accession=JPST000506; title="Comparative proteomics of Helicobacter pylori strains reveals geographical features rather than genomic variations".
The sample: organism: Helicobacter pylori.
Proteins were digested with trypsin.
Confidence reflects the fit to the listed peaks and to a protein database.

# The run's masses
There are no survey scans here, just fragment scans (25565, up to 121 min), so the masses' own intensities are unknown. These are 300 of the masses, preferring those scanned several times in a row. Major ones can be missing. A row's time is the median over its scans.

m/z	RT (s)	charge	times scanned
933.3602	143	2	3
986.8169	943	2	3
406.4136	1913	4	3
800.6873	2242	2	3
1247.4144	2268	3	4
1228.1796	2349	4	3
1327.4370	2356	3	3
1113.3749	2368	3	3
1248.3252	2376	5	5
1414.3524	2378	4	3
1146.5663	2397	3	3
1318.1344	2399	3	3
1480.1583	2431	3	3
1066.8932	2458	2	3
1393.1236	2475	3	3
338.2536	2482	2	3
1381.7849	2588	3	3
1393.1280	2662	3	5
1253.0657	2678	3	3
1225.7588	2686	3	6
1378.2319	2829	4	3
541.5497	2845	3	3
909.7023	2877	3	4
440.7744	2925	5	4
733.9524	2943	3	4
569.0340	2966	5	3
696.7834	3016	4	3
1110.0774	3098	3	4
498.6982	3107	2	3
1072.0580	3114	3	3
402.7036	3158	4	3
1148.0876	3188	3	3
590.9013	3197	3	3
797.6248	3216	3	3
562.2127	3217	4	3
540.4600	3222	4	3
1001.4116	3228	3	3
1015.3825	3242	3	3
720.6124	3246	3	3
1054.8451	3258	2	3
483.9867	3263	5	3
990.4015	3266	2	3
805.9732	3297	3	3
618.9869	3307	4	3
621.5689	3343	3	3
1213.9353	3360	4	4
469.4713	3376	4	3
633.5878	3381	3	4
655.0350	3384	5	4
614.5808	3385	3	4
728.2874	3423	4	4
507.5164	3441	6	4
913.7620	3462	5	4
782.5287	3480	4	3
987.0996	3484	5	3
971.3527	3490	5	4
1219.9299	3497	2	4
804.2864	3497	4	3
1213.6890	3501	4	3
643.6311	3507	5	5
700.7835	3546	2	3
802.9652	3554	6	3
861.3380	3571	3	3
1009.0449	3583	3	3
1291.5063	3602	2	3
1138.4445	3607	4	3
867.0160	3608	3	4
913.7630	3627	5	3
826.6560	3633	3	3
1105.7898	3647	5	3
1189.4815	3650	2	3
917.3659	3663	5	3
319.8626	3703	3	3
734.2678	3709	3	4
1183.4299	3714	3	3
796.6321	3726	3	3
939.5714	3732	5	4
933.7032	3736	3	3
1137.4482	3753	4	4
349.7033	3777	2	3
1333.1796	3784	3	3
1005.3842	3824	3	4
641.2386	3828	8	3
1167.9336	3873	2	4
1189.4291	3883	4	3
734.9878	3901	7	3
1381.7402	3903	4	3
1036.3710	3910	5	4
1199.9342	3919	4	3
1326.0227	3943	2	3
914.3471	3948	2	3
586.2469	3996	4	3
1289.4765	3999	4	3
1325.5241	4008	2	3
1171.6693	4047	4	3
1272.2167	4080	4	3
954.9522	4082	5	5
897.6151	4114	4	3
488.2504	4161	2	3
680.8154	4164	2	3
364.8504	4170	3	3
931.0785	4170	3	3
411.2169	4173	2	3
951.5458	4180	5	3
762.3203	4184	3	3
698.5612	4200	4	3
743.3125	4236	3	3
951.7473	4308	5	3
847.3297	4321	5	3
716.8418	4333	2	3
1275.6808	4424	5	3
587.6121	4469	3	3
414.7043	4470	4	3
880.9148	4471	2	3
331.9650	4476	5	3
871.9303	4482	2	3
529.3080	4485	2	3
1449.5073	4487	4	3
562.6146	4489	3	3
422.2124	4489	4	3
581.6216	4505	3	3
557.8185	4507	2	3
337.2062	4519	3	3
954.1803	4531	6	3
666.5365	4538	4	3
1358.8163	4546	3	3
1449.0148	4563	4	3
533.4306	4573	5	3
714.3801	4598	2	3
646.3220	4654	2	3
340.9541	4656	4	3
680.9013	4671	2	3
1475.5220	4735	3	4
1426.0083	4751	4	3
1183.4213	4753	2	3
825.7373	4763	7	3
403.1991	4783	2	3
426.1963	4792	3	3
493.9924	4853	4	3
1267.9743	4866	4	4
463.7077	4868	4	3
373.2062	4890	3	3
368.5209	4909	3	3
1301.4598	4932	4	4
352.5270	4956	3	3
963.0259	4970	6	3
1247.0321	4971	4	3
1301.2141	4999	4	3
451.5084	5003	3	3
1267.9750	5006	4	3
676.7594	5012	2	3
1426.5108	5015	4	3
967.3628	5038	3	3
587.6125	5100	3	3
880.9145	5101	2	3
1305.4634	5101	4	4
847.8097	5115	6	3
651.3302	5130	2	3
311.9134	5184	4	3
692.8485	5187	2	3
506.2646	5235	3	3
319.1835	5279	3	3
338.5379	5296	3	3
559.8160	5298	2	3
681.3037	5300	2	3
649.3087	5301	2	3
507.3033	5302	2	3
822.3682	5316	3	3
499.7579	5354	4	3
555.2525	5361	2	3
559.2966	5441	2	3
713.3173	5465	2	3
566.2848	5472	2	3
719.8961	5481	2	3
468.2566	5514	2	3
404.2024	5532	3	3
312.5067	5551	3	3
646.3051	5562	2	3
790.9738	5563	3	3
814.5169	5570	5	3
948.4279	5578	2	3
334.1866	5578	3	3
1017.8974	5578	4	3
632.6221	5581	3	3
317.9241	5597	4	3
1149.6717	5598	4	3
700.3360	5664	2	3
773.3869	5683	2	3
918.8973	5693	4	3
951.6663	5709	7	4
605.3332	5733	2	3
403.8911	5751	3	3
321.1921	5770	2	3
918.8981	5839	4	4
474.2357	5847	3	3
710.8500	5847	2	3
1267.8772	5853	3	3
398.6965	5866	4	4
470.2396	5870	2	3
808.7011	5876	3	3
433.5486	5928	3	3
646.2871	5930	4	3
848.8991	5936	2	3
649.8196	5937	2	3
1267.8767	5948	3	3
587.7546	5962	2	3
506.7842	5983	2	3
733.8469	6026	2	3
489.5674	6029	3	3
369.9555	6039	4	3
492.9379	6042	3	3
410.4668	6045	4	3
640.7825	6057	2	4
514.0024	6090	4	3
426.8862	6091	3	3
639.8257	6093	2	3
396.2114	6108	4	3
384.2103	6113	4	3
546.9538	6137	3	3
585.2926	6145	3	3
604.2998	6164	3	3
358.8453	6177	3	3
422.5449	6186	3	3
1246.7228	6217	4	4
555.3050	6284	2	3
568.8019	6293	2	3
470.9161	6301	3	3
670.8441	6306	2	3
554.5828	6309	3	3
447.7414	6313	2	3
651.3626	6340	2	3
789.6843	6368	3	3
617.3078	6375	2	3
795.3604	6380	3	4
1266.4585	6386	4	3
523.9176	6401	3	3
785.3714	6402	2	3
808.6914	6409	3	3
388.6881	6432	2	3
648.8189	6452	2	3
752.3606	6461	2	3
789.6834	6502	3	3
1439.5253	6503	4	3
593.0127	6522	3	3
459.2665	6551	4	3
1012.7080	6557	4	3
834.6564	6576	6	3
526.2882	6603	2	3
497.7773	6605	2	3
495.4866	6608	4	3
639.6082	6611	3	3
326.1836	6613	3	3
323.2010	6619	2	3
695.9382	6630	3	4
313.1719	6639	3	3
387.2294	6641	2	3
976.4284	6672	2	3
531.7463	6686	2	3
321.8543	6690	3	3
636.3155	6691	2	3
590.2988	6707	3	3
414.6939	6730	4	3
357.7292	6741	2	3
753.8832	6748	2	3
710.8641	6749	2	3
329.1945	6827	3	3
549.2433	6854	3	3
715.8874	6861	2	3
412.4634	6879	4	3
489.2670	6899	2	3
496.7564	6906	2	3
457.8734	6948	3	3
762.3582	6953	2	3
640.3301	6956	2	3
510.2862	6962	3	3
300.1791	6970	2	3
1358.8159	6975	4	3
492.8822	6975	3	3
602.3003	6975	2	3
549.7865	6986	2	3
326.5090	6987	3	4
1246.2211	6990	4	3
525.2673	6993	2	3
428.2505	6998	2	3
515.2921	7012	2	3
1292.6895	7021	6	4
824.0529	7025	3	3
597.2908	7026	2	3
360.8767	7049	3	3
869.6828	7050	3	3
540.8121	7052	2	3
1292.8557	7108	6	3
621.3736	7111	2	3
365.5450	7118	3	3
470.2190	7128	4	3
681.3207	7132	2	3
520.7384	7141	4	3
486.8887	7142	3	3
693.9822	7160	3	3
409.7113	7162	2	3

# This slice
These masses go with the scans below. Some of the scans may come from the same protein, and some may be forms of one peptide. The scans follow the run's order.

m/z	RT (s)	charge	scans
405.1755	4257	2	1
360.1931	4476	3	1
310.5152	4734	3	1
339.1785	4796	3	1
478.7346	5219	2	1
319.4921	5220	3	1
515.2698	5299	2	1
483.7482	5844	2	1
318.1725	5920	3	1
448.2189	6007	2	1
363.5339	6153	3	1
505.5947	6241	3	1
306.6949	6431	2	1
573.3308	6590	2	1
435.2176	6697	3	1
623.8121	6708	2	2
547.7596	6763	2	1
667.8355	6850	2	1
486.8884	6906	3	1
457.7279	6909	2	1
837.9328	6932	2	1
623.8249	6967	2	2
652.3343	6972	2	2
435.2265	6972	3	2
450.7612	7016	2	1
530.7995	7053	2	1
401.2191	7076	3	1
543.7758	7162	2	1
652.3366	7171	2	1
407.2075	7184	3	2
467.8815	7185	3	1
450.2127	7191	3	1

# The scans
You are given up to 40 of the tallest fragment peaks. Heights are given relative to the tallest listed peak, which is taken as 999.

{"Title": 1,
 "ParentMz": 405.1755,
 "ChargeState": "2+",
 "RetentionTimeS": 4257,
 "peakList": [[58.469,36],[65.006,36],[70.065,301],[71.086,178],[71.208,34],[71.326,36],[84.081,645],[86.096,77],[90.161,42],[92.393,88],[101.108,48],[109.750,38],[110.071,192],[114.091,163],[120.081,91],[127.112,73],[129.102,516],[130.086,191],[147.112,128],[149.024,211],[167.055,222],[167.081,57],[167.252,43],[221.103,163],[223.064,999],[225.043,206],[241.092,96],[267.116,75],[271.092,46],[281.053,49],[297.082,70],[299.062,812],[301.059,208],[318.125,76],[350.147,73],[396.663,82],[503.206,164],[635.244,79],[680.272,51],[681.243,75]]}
ID: unknown

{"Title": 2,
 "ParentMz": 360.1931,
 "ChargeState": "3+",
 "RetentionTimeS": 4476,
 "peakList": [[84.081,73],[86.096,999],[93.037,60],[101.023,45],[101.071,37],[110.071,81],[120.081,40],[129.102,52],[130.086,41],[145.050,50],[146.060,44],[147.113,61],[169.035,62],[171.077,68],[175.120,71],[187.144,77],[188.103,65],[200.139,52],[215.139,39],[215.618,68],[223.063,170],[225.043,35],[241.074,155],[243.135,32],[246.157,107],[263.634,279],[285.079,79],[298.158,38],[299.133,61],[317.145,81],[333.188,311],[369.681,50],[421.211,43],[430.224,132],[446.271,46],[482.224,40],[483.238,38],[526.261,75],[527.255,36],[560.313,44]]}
ID: INLHETSHK - fair
Source protein: Flagellar biosynthesis protein FlgM (B0X64_01940, A0A2T6PSN7), if the peptide is right
Assigned peaks: imm. K-NH3 at 84.081; imm. L/I at 86.096; imm. H at 110.071; y1-H2O at 129.102; y1-NH3 at 130.086; y1 at 147.113; a2 at 200.139; y6²⁺ at 369.681; y8²⁺ at 483.238

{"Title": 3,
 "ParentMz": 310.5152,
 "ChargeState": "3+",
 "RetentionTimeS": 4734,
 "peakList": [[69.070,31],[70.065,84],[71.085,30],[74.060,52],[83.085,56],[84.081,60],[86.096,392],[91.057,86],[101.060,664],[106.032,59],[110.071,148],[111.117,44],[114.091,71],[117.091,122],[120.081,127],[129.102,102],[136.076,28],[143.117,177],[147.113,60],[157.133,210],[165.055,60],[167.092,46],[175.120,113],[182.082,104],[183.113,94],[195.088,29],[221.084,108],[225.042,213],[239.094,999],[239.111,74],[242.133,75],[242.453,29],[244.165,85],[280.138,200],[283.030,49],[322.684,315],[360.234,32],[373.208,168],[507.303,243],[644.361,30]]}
ID: ALTHFK[Carbamidomethyl]R - good
Source protein: Beta-lactamase (hcpD, A5JG33)
Assigned peaks: imm. T at 74.060; imm. L/I at 86.096; imm. H at 110.071; imm. F at 120.081; a2 at 157.133; y1 at 175.120; y4²⁺ at 322.684; y2 at 360.234; y5²⁺ at 373.208; y3 at 507.303; y4 at 644.361

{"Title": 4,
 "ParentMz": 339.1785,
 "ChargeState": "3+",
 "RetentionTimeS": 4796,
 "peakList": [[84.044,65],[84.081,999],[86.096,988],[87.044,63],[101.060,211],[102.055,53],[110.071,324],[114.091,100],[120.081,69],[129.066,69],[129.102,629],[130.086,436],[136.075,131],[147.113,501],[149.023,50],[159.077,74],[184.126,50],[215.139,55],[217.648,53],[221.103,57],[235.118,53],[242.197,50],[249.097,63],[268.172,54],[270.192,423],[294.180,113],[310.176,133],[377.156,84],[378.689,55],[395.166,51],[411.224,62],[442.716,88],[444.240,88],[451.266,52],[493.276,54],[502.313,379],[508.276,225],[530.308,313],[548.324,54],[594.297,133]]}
ID: IEQHPTYK - firm
Source protein: Phospho-2-dehydro-3-deoxyheptonate aldolase (aroH, A0AAD1G3A9)
Assigned peaks: imm. E-H2O at 84.044; imm. K-NH3 at 84.081; imm. L/I at 86.096; imm. E at 102.055; imm. H at 110.071; y1-H2O at 129.102; y1-NH3 at 130.086; imm. Y at 136.075; y1 at 147.113; a2 at 215.139; y2 at 310.176; EQH-H2O internal at 377.156; y6-NH3²⁺ at 378.689; EQH internal at 395.166; y3 at 411.224; y7-H2O²⁺ at 442.716; y4 at 508.276

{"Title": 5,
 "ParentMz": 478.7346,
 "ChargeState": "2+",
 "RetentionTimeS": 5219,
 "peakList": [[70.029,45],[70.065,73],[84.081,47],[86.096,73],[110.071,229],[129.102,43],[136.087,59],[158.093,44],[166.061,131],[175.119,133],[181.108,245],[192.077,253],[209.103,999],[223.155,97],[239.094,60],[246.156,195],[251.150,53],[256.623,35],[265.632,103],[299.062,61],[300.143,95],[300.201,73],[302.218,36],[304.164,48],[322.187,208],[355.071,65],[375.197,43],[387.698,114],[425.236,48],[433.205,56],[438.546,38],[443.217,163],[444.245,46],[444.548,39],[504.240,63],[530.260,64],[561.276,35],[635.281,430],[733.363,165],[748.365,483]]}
ID: AHIMEEAR - firm
Source protein: Urease subunit alpha (ureA, P14916)
Assigned peaks: imm. L/I at 86.096; imm. H at 110.071; y1-NH3 at 158.093; y1 at 175.119; a2 at 181.108; b2 at 209.103; HI-CO internal at 223.155; y2 at 246.156; HI internal at 251.150; b3 at 322.187; y3 at 375.197; y7²⁺ at 443.217; y4 at 504.240; y5 at 635.281; y6 at 748.365

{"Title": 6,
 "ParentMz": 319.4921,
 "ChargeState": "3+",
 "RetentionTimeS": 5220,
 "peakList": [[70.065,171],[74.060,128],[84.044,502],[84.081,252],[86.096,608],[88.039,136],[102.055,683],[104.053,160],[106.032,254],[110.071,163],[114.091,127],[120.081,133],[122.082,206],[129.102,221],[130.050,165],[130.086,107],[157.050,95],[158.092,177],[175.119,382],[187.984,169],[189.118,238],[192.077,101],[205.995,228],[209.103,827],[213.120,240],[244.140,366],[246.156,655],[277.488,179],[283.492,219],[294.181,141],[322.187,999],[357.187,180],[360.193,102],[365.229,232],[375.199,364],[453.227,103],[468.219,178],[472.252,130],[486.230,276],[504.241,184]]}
The same neutral mass as scan 5, in a different charge state and at about the same time. Recurring here: that scan's b2, b3, y1, y2, y3 and y4.
ID: AHIMEEAR - firm
Source protein: Urease subunit alpha (ureA, P14916)
Assigned peaks: imm. E-H2O at 84.044; imm. L/I at 86.096; imm. E at 102.055; imm. M at 104.053; imm. H at 110.071; y1-NH3 at 158.092; y1 at 175.119; b2 at 209.103; y2 at 246.156; b3 at 322.187; y3-H2O at 357.187; y3 at 375.199; b4 at 453.227; y4-H2O at 486.230; y4 at 504.241

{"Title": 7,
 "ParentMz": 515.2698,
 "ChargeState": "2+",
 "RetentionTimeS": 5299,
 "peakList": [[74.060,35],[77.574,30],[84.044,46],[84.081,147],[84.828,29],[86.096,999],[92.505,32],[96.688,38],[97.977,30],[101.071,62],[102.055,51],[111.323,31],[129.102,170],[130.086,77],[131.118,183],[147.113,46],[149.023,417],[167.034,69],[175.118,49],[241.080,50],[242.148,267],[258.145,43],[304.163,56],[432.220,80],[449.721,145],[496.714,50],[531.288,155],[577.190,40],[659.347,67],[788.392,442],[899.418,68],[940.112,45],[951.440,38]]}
ID: IQEQVQER - firm
Source protein: Arginine decarboxylase (AM496_03255, A0ABD4B6K2)
Assigned peaks: imm. E-H2O at 84.044; imm. L/I at 86.096; imm. Q at 101.071; imm. E at 102.055; y1 at 175.118; b2 at 242.148; y2 at 304.163; y3 at 432.220; y7-H2O²⁺ at 449.721; y4 at 531.288; y5 at 659.347; y6 at 788.392; y7-NH3 at 899.418

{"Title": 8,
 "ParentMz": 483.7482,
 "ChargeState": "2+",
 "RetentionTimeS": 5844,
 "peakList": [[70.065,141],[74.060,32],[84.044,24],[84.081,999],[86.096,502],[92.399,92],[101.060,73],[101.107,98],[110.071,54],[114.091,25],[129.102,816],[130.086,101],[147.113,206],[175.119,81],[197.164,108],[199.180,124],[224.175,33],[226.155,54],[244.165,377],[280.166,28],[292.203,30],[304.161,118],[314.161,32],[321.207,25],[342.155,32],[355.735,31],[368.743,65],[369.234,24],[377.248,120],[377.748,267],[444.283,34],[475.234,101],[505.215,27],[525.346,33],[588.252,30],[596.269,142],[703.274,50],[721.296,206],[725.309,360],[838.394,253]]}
ID: KLEYEER - firm
Source protein: Uncharacterized protein (C2R92_03425, A0A2T6STZ2)
Assigned peaks: imm. E-H2O at 84.044; imm. K-NH3 at 84.081; imm. L/I at 86.096; a1 at 101.107; y1 at 175.119; b2-H2O at 224.175; y2 at 304.161; parent-NH3²⁺ at 475.234; y4 at 596.269; y5 at 725.309; y6 at 838.394

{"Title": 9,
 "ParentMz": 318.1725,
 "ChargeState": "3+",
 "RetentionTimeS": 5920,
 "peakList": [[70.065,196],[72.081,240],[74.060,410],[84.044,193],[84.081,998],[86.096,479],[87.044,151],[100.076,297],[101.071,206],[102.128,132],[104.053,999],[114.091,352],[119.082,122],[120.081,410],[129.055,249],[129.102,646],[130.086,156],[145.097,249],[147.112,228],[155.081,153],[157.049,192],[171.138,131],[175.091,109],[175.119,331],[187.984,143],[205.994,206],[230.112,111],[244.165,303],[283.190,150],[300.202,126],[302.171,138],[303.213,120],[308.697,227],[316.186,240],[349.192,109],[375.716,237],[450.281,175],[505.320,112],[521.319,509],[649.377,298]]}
ID: MATQAFKR - firm
Source protein: Beta-lactamase (hcpD, A5JG33)
Assigned peaks: imm. T at 74.060; imm. Q-NH3 at 84.044; imm. K-NH3 at 84.081; imm. Q at 101.071; imm. M at 104.053; imm. F at 120.081; a2 at 175.091; y1 at 175.119; y2 at 303.213; y6²⁺ at 375.716; y3 at 450.281; y4 at 521.319; y5 at 649.377

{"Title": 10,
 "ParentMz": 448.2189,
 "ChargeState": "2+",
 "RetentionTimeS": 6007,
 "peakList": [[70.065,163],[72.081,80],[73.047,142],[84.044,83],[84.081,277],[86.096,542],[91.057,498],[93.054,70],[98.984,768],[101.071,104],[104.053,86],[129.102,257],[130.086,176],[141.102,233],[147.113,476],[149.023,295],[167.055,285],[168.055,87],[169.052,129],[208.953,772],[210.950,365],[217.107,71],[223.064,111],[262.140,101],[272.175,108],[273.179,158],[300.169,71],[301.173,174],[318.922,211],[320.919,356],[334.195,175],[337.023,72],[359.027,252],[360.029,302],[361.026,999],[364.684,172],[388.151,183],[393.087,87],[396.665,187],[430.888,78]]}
ID: none found

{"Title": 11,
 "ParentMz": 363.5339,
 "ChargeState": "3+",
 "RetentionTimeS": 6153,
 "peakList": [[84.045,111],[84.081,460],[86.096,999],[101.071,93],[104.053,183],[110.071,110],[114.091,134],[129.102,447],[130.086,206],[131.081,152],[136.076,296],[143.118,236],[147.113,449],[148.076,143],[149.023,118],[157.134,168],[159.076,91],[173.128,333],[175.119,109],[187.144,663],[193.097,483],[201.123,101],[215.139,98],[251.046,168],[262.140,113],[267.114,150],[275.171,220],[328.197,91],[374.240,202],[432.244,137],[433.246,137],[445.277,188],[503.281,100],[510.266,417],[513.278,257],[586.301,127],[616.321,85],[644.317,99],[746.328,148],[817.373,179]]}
ID: LARDGMAAVGK - good
Source protein: Labile enterotoxin output A (EC518_09700, A0A438X1G1)
Assigned peaks: imm. K-NH3 at 84.081; imm. L/I at 86.096; imm. M at 104.053; y1-H2O at 129.102; y1-NH3 at 130.086; y1 at 147.113; a2 at 157.134; y4 at 374.240; y5 at 445.277; b5 at 513.278; a6 at 616.321; b6 at 644.317

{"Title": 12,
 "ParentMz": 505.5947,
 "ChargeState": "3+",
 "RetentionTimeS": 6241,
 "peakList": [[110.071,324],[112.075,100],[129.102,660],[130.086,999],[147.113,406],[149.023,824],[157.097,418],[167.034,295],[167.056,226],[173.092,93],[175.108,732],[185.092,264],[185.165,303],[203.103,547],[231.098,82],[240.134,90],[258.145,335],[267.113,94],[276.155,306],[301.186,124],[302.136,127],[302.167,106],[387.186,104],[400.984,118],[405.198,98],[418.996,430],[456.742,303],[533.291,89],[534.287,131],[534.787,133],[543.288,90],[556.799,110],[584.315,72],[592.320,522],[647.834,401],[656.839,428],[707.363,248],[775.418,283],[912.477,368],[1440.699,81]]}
ID: TTEATVHEIKEEK - firm
Source protein: Chaperonin GroEL (groEL, P42383)
Assigned peaks: imm. H at 110.071; y1-H2O at 129.102; y1-NH3 at 130.086; y1 at 147.113; AT internal at 173.092; a2 at 175.108; b2-H2O at 185.092; b2 at 203.103; TE internal at 231.098; y2-H2O at 258.145; y2 at 276.155; TEA internal at 302.136; y3-H2O at 387.186; y3 at 405.198; y7²⁺ at 456.742; y4 at 533.291; y9²⁺ at 556.799; y10²⁺ at 592.320; y11-H2O²⁺ at 647.834; y11²⁺ at 656.839; y12²⁺ at 707.363; y6 at 775.418; y7 at 912.477

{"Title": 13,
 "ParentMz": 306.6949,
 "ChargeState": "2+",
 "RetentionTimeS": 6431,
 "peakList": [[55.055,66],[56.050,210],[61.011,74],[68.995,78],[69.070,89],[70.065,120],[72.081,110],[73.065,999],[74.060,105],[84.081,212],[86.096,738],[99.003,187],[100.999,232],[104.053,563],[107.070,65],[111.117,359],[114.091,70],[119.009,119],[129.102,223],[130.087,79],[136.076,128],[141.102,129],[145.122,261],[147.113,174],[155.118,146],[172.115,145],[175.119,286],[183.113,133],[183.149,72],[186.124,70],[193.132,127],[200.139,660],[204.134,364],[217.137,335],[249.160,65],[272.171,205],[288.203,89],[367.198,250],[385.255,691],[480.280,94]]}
ID: no reliable match

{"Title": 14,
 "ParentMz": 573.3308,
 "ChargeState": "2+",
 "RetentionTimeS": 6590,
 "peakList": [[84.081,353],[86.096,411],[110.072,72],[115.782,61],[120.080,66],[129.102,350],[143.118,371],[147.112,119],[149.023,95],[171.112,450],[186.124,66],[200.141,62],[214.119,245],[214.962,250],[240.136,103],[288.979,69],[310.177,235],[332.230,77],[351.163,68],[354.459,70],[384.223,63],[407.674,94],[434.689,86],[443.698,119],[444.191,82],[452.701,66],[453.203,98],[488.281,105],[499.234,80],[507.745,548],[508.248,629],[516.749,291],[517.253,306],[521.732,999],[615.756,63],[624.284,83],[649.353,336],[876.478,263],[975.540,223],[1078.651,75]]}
ID: AVVNISTEK[Carbamidomethyl]K - fair
Source protein: DegQ family serine endoprotease (HK440_03025, A0A293VDS8), if the peptide is right
Assigned peaks: imm. K-NH3 at 84.081; imm. L/I at 86.096; y1-H2O at 129.102; a2 at 143.118; y1 at 147.112; b2 at 171.112; y2 at 332.230; b4 at 384.223; y8²⁺ at 488.281; y5 at 649.353; y7 at 876.478; y8 at 975.540

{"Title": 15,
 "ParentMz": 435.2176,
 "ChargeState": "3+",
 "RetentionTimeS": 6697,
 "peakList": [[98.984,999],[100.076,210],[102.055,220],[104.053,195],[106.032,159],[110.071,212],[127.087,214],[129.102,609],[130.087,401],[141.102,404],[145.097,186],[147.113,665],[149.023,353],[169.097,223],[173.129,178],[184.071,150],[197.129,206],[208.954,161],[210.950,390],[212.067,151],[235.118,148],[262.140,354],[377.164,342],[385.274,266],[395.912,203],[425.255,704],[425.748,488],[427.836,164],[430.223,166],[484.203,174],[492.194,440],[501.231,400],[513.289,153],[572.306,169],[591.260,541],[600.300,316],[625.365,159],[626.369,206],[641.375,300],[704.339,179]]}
ID: [Carbamidomethyl]-KADEVIVDDDK - fair
Source protein: Peptide methionine sulfoxide reductase MsrA/MsrB (msrAB, O25011), if the peptide is right
Assigned peaks: imm. E at 102.055; y1-H2O at 129.102; y1-NH3 at 130.087; y1 at 147.113; y2 at 262.140; y3 at 377.164; b4-NH3 at 484.203; y4 at 492.194; b4 at 501.231; a5 at 572.306; y5 at 591.260; b5 at 600.300; y6 at 704.339

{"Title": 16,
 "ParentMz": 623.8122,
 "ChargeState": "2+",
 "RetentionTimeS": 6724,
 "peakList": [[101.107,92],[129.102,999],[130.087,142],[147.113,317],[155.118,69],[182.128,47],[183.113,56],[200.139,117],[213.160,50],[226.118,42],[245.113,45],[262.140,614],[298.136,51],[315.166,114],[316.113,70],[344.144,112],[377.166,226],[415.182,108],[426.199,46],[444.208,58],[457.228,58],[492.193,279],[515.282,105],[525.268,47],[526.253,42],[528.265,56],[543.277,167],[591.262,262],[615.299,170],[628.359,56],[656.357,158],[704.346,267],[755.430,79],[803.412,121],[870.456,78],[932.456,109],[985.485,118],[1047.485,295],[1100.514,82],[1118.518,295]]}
ID: KADEVIVDDDK - firm
Source protein: Peptide methionine sulfoxide reductase MsrA/MsrB (msrAB, O25011)
Assigned peaks: a1 at 101.107; y1-H2O at 129.102; y1-NH3 at 130.087; y1 at 147.113; b2-H2O at 182.128; b2-NH3 at 183.113; b2 at 200.139; VI internal at 213.160; y2-NH3 at 245.113; y2 at 262.140; b3-NH3 at 298.136; b3 at 315.166; ADE internal at 316.113; DEV internal at 344.144; y3 at 377.166; ADEV internal at 415.182; b4-H2O at 426.199; b4 at 444.208; DEVI internal at 457.228; y4 at 492.193; a5 at 515.282; b5-H2O at 525.268; b5-NH3 at 526.253; b5 at 543.277; y5 at 591.262; parent-NH3²⁺ at 615.299; b6 at 656.357; y6 at 704.346; b7 at 755.430; y7 at 803.412; b8 at 870.456; y8 at 932.456; b9 at 985.485; y9 at 1047.485; b10 at 1100.514; y10 at 1118.518

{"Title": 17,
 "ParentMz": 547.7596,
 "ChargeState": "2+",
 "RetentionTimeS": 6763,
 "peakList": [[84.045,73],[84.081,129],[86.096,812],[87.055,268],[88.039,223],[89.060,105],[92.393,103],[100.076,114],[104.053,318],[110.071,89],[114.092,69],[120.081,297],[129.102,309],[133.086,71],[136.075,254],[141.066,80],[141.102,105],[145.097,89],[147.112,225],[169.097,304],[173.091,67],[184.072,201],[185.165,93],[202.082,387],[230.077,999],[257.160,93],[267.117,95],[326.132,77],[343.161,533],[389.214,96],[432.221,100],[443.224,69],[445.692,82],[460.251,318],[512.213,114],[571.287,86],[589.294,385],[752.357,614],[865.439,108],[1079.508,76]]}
ID: NDLYEANQK - firm
Source protein: Type I restriction enzyme endonuclease subunit (F7218_02800, A0A7K1NZC9)
Assigned peaks: imm. E-H2O at 84.045; imm. K-NH3 at 84.081; imm. L/I at 86.096; a1 at 87.055; imm. D at 88.039; y1-H2O at 129.102; imm. Y at 136.075; y1 at 147.112; a2 at 202.082; b2 at 230.077; y2-H2O at 257.160; b3-NH3 at 326.132; b3 at 343.161; y3 at 389.214; y4-NH3 at 443.224; y4 at 460.251; y5-H2O at 571.287; y5 at 589.294; y6 at 752.357; y7 at 865.439

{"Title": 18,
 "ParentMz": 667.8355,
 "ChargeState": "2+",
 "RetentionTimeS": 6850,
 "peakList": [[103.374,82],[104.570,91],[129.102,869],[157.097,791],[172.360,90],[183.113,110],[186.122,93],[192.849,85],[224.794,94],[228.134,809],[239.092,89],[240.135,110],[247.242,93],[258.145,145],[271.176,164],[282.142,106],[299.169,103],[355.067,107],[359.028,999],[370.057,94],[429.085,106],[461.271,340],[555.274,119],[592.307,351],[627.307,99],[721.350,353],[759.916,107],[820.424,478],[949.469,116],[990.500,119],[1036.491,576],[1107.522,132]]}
ID: VGAASEVEMK[Carbamidomethyl]EK - fair
Source protein: Chaperonin GroEL (groEL, P42383), if the peptide is right
Assigned peaks: a2 at 129.102; b2 at 157.097; b3 at 228.134; y2-H2O at 258.145; a4 at 271.176; b4 at 299.169; y3 at 461.271; y4 at 592.307; y5 at 721.350; y6 at 820.424; y7 at 949.469; y8 at 1036.491; y9 at 1107.522

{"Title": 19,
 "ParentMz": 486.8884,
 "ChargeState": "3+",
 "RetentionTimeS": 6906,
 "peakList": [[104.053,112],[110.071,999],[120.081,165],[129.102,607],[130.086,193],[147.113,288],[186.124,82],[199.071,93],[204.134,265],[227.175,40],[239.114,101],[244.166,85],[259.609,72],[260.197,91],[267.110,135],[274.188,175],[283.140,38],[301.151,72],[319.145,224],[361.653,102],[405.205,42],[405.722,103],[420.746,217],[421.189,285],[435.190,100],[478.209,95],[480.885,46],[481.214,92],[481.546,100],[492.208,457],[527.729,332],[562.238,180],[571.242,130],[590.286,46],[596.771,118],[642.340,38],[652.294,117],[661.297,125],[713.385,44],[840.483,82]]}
ID: HEGH[Carbamidomethyl]FGFNASNGK - fair
Source protein: Chaperonin GroEL (groEL, P42383), if the peptide is right
Assigned peaks: imm. H at 110.071; imm. F at 120.081; y1-H2O at 129.102; y1-NH3 at 130.086; y1 at 147.113; y2-H2O at 186.124; y2 at 204.134; a2 at 239.114; b4²⁺ at 259.609; b2 at 267.110; y3-NH3 at 301.151; b6²⁺ at 361.653; y4 at 405.205; b7²⁺ at 435.190; parent-H2O³⁺ at 480.885; parent-NH3³⁺ at 481.214; parent-NH3³⁺ iso1 at 481.546; b8²⁺ at 492.208; b9²⁺ at 527.729; b10-H2O²⁺ at 562.238; b10²⁺ at 571.242; y6 at 590.286; y11²⁺ at 596.771; y12-H2O²⁺ at 652.294; y12²⁺ at 661.297

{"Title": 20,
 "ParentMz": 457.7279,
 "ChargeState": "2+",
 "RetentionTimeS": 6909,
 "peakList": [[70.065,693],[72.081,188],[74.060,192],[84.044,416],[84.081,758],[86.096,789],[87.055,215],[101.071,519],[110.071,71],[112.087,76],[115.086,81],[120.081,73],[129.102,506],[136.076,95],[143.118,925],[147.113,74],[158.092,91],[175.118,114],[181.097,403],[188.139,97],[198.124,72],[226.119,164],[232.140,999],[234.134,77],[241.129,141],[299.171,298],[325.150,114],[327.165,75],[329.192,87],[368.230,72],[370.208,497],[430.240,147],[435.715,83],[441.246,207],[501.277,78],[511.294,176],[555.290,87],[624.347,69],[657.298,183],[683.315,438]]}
ID: TRYFDGR - good
Source protein: Chemotaxis protein CheV1 (cheV1, O24864)
Assigned peaks: a1 at 74.060; imm. R-NH3 at 112.087; imm. F at 120.081; imm. Y at 136.076; y1-NH3 at 158.092; y1 at 175.118; y2 at 232.140; b2-NH3 at 241.129; y5 at 657.298; b5 at 683.315

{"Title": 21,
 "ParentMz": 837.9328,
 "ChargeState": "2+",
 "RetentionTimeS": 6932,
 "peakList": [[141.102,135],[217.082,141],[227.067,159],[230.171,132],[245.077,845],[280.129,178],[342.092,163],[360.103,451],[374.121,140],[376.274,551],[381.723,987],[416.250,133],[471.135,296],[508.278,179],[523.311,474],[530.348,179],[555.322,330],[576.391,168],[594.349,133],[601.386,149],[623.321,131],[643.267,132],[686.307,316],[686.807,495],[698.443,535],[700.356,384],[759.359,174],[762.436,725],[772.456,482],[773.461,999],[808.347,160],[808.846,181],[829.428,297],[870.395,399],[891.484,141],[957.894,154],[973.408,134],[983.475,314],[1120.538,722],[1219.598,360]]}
ID: AAQK[Carbamidomethyl]VHLNLHDDEK - speculative
Source protein: Chaperonin GroEL (groEL, P42383), if the peptide is right
Assigned peaks: DDE-H2O internal at 342.092; DDE internal at 360.103; b5 at 555.322; y5 at 643.267; b12²⁺ at 700.356; parent-NH3²⁺ at 829.428; y7 at 870.395; y8 at 983.475; y9 at 1120.538; y10 at 1219.598

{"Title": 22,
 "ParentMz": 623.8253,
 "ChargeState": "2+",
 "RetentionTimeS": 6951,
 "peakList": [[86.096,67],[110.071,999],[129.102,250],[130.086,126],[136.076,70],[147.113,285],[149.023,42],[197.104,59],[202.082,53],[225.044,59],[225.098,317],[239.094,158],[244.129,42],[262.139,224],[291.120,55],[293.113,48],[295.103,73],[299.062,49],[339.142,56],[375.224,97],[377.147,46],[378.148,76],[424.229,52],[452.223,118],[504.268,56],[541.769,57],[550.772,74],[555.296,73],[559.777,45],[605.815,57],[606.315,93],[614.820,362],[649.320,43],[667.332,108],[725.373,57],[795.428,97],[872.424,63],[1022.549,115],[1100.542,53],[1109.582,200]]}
ID: HSNIKYELDK - firm
Source protein: Inorganic pyrophosphatase (ppa, P56153)
Assigned peaks: imm. L/I at 86.096; imm. H at 110.071; y1-H2O at 129.102; y1-NH3 at 130.086; imm. Y at 136.076; y1 at 147.113; a2 at 197.104; SN internal at 202.082; b2 at 225.098; y2-H2O at 244.129; y2 at 262.139; YE internal at 293.113; b3 at 339.142; y3 at 375.224; a4 at 424.229; b4 at 452.223; y4 at 504.268; b9-H2O²⁺ at 541.769; b9²⁺ at 550.772; y9²⁺ at 555.296; parent-H2O²⁺ at 614.820; y5-H2O at 649.320; y5 at 667.332; b6-H2O at 725.373; y6 at 795.428; b7 at 872.424; y8 at 1022.549; b9 at 1100.542; y9 at 1109.582

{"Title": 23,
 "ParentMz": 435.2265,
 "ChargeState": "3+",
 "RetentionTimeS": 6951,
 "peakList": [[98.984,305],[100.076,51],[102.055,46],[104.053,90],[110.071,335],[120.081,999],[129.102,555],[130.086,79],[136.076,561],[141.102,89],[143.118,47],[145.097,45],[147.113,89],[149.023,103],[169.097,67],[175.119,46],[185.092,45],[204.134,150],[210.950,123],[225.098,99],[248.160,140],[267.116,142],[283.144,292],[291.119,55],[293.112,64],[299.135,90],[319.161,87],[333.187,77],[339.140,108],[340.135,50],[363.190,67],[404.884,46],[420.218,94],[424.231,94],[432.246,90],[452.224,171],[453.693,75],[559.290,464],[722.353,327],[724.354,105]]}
Against scan 22, the neutral mass is about 57.02 Da heavier. Recurring here: scan 22's b2, b3, b4 and y1. Moved by the same mass: that scan's y2 to 319.161, y3 to 432.246, y5 to 724.354.
ID: HSNIKYELD[Carbamidomethyl]K - fair
Source protein: Inorganic pyrophosphatase (ppa, P56153), if the peptide is right
Assigned peaks: imm. E at 102.055; imm. H at 110.071; y1-H2O at 129.102; y1-NH3 at 130.086; imm. Y at 136.076; y1 at 147.113; b2 at 225.098; y2 at 319.161; b3 at 339.140; b6-H2O²⁺ at 363.190; a4 at 424.231; y3 at 432.246; b4 at 452.224; y5 at 724.354

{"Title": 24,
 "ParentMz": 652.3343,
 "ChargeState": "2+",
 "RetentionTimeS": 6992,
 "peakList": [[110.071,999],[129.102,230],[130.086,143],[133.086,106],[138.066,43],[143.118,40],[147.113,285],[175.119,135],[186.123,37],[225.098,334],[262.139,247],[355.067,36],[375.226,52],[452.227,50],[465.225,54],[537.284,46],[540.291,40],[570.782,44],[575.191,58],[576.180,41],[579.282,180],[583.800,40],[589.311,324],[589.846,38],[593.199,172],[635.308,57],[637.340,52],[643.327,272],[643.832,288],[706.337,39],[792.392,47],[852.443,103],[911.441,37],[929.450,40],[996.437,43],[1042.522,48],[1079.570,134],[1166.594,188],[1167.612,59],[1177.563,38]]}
Compared with scan 22, this peptide measures about 57.02 Da heavier. Recurring here: that scan's b2, b4, y1, y2 and y3. Moved by the same mass, divided by the ion's charge: scan 22's b7 to 929.450, b9²⁺ to 579.282, y6 to 852.443, y8 to 1079.570, y9 to 1166.594.
ID: HSNIK[Carbamidomethyl]YELDK - fair; HSNIKYE[Carbamidomethyl]LDK - speculative
Positional isomers that this scan does not fully resolve.
Source protein: Inorganic pyrophosphatase (ppa, P56153)
Assigned peaks (best match): imm. H at 110.071; y1-H2O at 129.102; y1-NH3 at 130.086; y1 at 147.113; b2 at 225.098; y2 at 262.139; y3 at 375.226; b4 at 452.227; b7²⁺ at 465.225; y8²⁺ at 540.291; b9²⁺ at 579.282; y9²⁺ at 583.800; b5 at 637.340; parent-H2O²⁺ at 643.327; parent-NH3²⁺ at 643.832; y6 at 852.443; b7-H2O at 911.441; b7 at 929.450; b8 at 1042.522; y8 at 1079.570; y9 at 1166.594

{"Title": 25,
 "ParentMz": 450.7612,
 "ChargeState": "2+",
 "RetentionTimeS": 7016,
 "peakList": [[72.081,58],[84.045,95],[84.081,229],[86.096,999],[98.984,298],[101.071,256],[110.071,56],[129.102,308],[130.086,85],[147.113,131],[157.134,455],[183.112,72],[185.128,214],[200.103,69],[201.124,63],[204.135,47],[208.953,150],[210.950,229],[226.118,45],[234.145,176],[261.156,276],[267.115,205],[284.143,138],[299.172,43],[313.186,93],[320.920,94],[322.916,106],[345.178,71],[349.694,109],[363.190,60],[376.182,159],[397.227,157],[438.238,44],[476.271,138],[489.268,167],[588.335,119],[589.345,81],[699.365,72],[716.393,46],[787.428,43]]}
ID: LAQVIDNK - firm
Source protein: Phospho-2-dehydro-3-deoxyheptonate aldolase (aroH, A0AAD1G3A9)
Assigned peaks: imm. V at 72.081; imm. Q-NH3 at 84.045; imm. K-NH3 at 84.081; imm. L/I at 86.096; imm. Q at 101.071; y1-H2O at 129.102; y1-NH3 at 130.086; y1 at 147.113; a2 at 157.134; b2 at 185.128; AQ internal at 200.103; y2 at 261.156; AQV internal at 299.172; b3 at 313.186; y6-H2O²⁺ at 349.694; y3 at 376.182; y4 at 489.268; y5 at 588.335; y6-NH3 at 699.365; y6 at 716.393; y7 at 787.428

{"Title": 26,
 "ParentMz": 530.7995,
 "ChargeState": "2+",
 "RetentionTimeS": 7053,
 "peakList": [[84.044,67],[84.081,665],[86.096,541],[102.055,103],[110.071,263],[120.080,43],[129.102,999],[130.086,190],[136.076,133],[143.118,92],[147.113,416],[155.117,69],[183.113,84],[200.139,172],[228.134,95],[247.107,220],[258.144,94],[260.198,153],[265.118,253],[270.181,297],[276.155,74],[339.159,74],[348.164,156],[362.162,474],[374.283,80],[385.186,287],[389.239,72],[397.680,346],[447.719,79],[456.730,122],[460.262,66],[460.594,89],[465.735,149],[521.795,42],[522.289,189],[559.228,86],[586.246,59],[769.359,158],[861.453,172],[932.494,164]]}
ID: KATEELLEK - firm
Source protein: Glycosyltransferase family 9 protein (F7218_03730, A0A7K1NZY5)
Assigned peaks: imm. E-H2O at 84.044; imm. K-NH3 at 84.081; imm. L/I at 86.096; imm. E at 102.055; y1-H2O at 129.102; y1-NH3 at 130.086; y1 at 147.113; b2-NH3 at 183.113; b2 at 200.139; y2-H2O at 258.144; y2 at 276.155; y3 at 389.239; parent-H2O²⁺ at 521.795; parent-NH3²⁺ at 522.289; y7 at 861.453; y8 at 932.494

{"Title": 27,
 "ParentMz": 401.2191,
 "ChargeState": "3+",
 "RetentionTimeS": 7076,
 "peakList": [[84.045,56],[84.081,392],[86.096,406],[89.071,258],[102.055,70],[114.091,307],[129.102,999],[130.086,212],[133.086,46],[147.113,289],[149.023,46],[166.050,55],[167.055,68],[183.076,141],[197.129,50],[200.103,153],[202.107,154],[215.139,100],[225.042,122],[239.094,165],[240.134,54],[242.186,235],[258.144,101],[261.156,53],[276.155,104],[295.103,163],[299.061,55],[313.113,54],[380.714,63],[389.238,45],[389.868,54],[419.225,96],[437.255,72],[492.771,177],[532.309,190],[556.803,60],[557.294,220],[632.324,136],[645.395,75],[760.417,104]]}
ID: AQEIKNELEK - firm
Source protein: DNA topoisomerase 1 (topA, P55991)
Assigned peaks: imm. E-H2O at 84.045; imm. K-NH3 at 84.081; imm. L/I at 86.096; imm. E at 102.055; y1-H2O at 129.102; y1-NH3 at 130.086; y1 at 147.113; b2-NH3 at 183.076; b2 at 200.103; y2-H2O at 258.144; y2 at 276.155; y6²⁺ at 380.714; y3 at 389.238; y7²⁺ at 437.255; y8-H2O²⁺ at 492.771; y9-H2O²⁺ at 556.803; y9-NH3²⁺ at 557.294; y5 at 632.324; y6 at 760.417

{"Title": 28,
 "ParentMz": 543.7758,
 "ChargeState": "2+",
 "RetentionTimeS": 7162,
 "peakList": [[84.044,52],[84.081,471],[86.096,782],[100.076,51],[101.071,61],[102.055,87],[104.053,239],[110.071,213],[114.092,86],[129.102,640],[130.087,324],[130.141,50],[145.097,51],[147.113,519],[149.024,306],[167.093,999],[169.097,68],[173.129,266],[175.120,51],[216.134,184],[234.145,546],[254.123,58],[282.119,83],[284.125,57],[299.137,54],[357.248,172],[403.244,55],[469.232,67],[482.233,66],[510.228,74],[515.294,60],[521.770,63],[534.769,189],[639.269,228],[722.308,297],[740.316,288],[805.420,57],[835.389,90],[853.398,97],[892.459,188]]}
ID: H[Carbamidomethyl]SDLETLSK - fair; [Carbamidomethyl]-HSDLETLSK - speculative
Positional isomers that this scan does not fully resolve.
Source protein: a variant or close relative of Chemotaxis protein CheV1 (cheV1, O24864)
Assigned peaks (best match): imm. E-H2O at 84.044; imm. K-NH3 at 84.081; imm. L/I at 86.096; imm. E at 102.055; imm. H at 110.071; y1-H2O at 129.102; y1-NH3 at 130.087; y1 at 147.113; a1 at 167.093; y2-H2O at 216.134; y2 at 234.145; a2 at 254.123; b2 at 282.119; a4 at 482.233; b4 at 510.228; parent-H2O²⁺ at 534.769; b5 at 639.269; b6-H2O at 722.308; b6 at 740.316; y7 at 805.420; b7-H2O at 835.389; b7 at 853.398; y8 at 892.459

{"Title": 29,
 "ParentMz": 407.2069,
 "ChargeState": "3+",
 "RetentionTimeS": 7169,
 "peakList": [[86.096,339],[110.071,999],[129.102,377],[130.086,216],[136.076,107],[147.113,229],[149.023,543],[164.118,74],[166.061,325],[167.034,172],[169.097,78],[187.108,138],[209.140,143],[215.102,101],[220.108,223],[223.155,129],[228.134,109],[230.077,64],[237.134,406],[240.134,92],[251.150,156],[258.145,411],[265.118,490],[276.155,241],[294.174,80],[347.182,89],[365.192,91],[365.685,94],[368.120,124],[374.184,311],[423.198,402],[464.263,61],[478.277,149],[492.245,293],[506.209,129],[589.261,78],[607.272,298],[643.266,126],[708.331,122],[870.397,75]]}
ID: VHLNLHDDEK - firm
Source protein: Chaperonin GroEL (groEL, P42383)
Assigned peaks: imm. L/I at 86.096; imm. H at 110.071; y1-H2O at 129.102; y1-NH3 at 130.086; y1 at 147.113; a2 at 209.140; HL-CO internal at 223.155; LN internal at 228.134; b2 at 237.134; HL internal at 251.150; y2-H2O at 258.145; y2 at 276.155; HLN internal at 365.192; HDD internal at 368.120; y9³⁺ at 374.184; b4 at 464.263; HLNL internal at 478.277; y8²⁺ at 492.245; y4 at 506.209; y5 at 643.266; y7 at 870.397

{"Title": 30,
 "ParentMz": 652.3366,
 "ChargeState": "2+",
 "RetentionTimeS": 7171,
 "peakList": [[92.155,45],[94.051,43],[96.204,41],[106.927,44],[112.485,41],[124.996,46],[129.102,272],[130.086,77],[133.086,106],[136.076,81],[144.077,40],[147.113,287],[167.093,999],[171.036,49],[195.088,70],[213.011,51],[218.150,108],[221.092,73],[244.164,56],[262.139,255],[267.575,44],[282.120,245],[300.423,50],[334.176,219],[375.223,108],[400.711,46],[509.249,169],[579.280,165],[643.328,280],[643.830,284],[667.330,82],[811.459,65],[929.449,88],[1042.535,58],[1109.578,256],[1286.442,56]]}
Relative to scan 22, the neutral mass is about 57.02 Da heavier. The peaks in common include that scan's y1, y2, y3, y5 and y9. Moved by the same mass, divided by the ion's charge: scan 22's b2 to 282.120, b4 to 509.249, b7 to 929.449, b9²⁺ to 579.280.
ID: H[Carbamidomethyl]SNIKYELDK - tentative; [Carbamidomethyl]-HSNIKYELDK - speculative
Positional isomers that this scan does not fully resolve.
Source protein: Inorganic pyrophosphatase (ppa, P56153)
Assigned peaks (best match): y1-H2O at 129.102; y1-NH3 at 130.086; imm. Y at 136.076; y1 at 147.113; a1 at 167.093; y2 at 262.139; b2 at 282.120; y3 at 375.223; b6²⁺ at 400.711; b4 at 509.249; b9²⁺ at 579.280; parent-H2O²⁺ at 643.328; parent-NH3²⁺ at 643.830; y5 at 667.330; b7 at 929.449; b8 at 1042.535; y9 at 1109.578

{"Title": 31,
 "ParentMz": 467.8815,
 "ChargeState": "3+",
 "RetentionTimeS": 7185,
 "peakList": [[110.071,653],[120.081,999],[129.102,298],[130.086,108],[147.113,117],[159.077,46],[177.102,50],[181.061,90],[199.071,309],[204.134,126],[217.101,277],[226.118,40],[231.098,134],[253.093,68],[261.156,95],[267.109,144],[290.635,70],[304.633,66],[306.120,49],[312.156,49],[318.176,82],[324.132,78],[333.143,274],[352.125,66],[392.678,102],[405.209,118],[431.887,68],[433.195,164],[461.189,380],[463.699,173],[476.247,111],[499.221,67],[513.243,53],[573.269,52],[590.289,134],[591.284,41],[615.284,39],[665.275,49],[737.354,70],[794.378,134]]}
ID: HEGHFGFNASNGK - firm
Source protein: Chaperonin GroEL (groEL, P42383)
Assigned peaks: imm. H at 110.071; imm. F at 120.081; y1-H2O at 129.102; y1-NH3 at 130.086; y1 at 147.113; AS internal at 159.077; y2 at 204.134; b4²⁺ at 231.098; b2 at 267.109; b5²⁺ at 304.633; b3-H2O at 306.120; y3 at 318.176; b3 at 324.132; b6²⁺ at 333.143; y4 at 405.209; a4 at 433.195; b4 at 461.189; b8²⁺ at 463.699; y5 at 476.247; b9²⁺ at 499.221; y6 at 590.289; b6 at 665.275; y7 at 737.354; y8 at 794.378

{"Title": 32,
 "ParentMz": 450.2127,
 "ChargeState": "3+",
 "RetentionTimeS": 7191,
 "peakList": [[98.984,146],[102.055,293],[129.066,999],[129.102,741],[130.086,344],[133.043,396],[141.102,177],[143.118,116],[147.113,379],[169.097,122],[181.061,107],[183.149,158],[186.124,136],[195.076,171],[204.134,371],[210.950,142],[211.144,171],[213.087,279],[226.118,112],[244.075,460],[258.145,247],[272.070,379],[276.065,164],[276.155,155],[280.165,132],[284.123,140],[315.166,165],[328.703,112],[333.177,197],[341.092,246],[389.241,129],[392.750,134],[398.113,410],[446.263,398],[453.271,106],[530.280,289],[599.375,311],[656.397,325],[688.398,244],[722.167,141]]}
ID: EC[Carbamidomethyl]C[Carbamidomethyl]DKPLLE[Carbamidomethyl]K - fair; EC[Carbamidomethyl]C[Carbamidomethyl]DK[Carbamidomethyl]PLLEK - speculative
Positional isomers that this scan does not fully resolve.
Source protein: Albumin (ALB, P02769, Bos taurus), a common contaminant, if the peptide is right
Assigned peaks (best match): a1 at 102.055; y1-H2O at 129.102; y1-NH3 at 130.086; imm. C(cam) at 133.043; y1 at 147.113; b2-H2O at 272.070; y2-H2O at 315.166; y5²⁺ at 328.703; y2 at 333.177; y6²⁺ at 392.750; y3 at 446.263; y8²⁺ at 530.280; y5 at 656.397

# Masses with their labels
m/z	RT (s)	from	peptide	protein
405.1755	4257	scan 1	not assigned	-
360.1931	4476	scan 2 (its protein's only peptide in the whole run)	INLHETSHK (uncertain)	Flagellar biosynthesis protein FlgM (A0A2T6PSN7), if the peptide is right (rests on one peptide)
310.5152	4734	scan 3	ALTHFK[Carbamidomethyl]R	hcpD
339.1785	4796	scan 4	IEQHPTYK	aroH
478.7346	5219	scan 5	AHIMEEAR	ureA
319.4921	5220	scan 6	AHIMEEAR	ureA
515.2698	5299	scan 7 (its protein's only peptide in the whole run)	IQEQVQER	Arginine decarboxylase (A0ABD4B6K2) (rests on one peptide)
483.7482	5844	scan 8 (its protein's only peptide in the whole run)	KLEYEER	Uncharacterized protein (A0A2T6STZ2) (rests on one peptide)
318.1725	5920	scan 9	MATQAFKR	hcpD
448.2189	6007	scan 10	not assigned	-
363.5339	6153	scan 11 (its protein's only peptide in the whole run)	LARDGMAAVGK	Labile enterotoxin output A (A0A438X1G1) (rests on one peptide)
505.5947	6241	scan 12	TTEATVHEIKEEK	groEL
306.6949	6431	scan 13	not assigned	-
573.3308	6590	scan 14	AVVNISTEK[Carbamidomethyl]K (uncertain)	DegQ family serine endoprotease (A0A293VDS8), if the peptide is right
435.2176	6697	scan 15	[Carbamidomethyl]-KADEVIVDDDK (uncertain)	msrAB, if the peptide is right
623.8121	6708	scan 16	KADEVIVDDDK	msrAB
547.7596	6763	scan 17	NDLYEANQK	Type I restriction enzyme endonuclease subunit (A0A7K1NZC9)
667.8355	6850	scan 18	VGAASEVEMK[Carbamidomethyl]EK (uncertain)	groEL, if the peptide is right
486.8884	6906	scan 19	HEGH[Carbamidomethyl]FGFNASNGK (uncertain)	groEL, if the peptide is right
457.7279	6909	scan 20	TRYFDGR	cheV1
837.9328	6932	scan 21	AAQK[Carbamidomethyl]VHLNLHDDEK (only a guess)	groEL, if the peptide is right
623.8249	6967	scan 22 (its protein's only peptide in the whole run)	HSNIKYELDK	ppa (rests on one peptide)
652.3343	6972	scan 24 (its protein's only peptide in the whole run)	HSNIK[Carbamidomethyl]YELDK (site uncertain)	ppa (rests on one peptide)
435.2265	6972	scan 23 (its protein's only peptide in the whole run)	HSNIKYELD[Carbamidomethyl]K (uncertain)	ppa, if the peptide is right (rests on one peptide)
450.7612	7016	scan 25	LAQVIDNK	aroH
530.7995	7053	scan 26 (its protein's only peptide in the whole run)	KATEELLEK	Glycosyltransferase family 9 protein (A0A7K1NZY5) (rests on one peptide)
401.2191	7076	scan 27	AQEIKNELEK	topA
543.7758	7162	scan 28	H[Carbamidomethyl]SDLETLSK (site uncertain)	a variant or close relative of cheV1
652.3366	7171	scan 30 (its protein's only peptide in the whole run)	H[Carbamidomethyl]SNIKYELDK (site uncertain)	ppa (rests on one peptide)
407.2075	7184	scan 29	VHLNLHDDEK	groEL
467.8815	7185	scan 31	HEGHFGFNASNGK	groEL
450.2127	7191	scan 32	EC[Carbamidomethyl]C[Carbamidomethyl]DKPLLE[Carbamidomethyl]K (uncertain)	ALB of Bos taurus, a contaminant, if the peptide is right

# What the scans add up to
- Scans 3 and 9: 2 peptides of Beta-lactamase (hcpD, A5JG33). These scans cover residues 34-41 and 191-197 of its 300 residues.
- Scans 4 and 25: 2 peptides of Phospho-2-dehydro-3-deoxyheptonate aldolase (aroH, A0AAD1G3A9). These scans cover residues 16-23 and 54-61 of its 449 residues.
- Scans 12, 29 and 31: 3 peptides of Chaperonin GroEL (groEL, P42383). These scans cover residues 425-434, 469-481 and 513-525 of its 546 residues. Scans 18, 19 and 21 may belong here too.
- Scans 20 and 28: 2 peptides of Chemotaxis protein CheV1 (cheV1, O24864) or of its close relatives.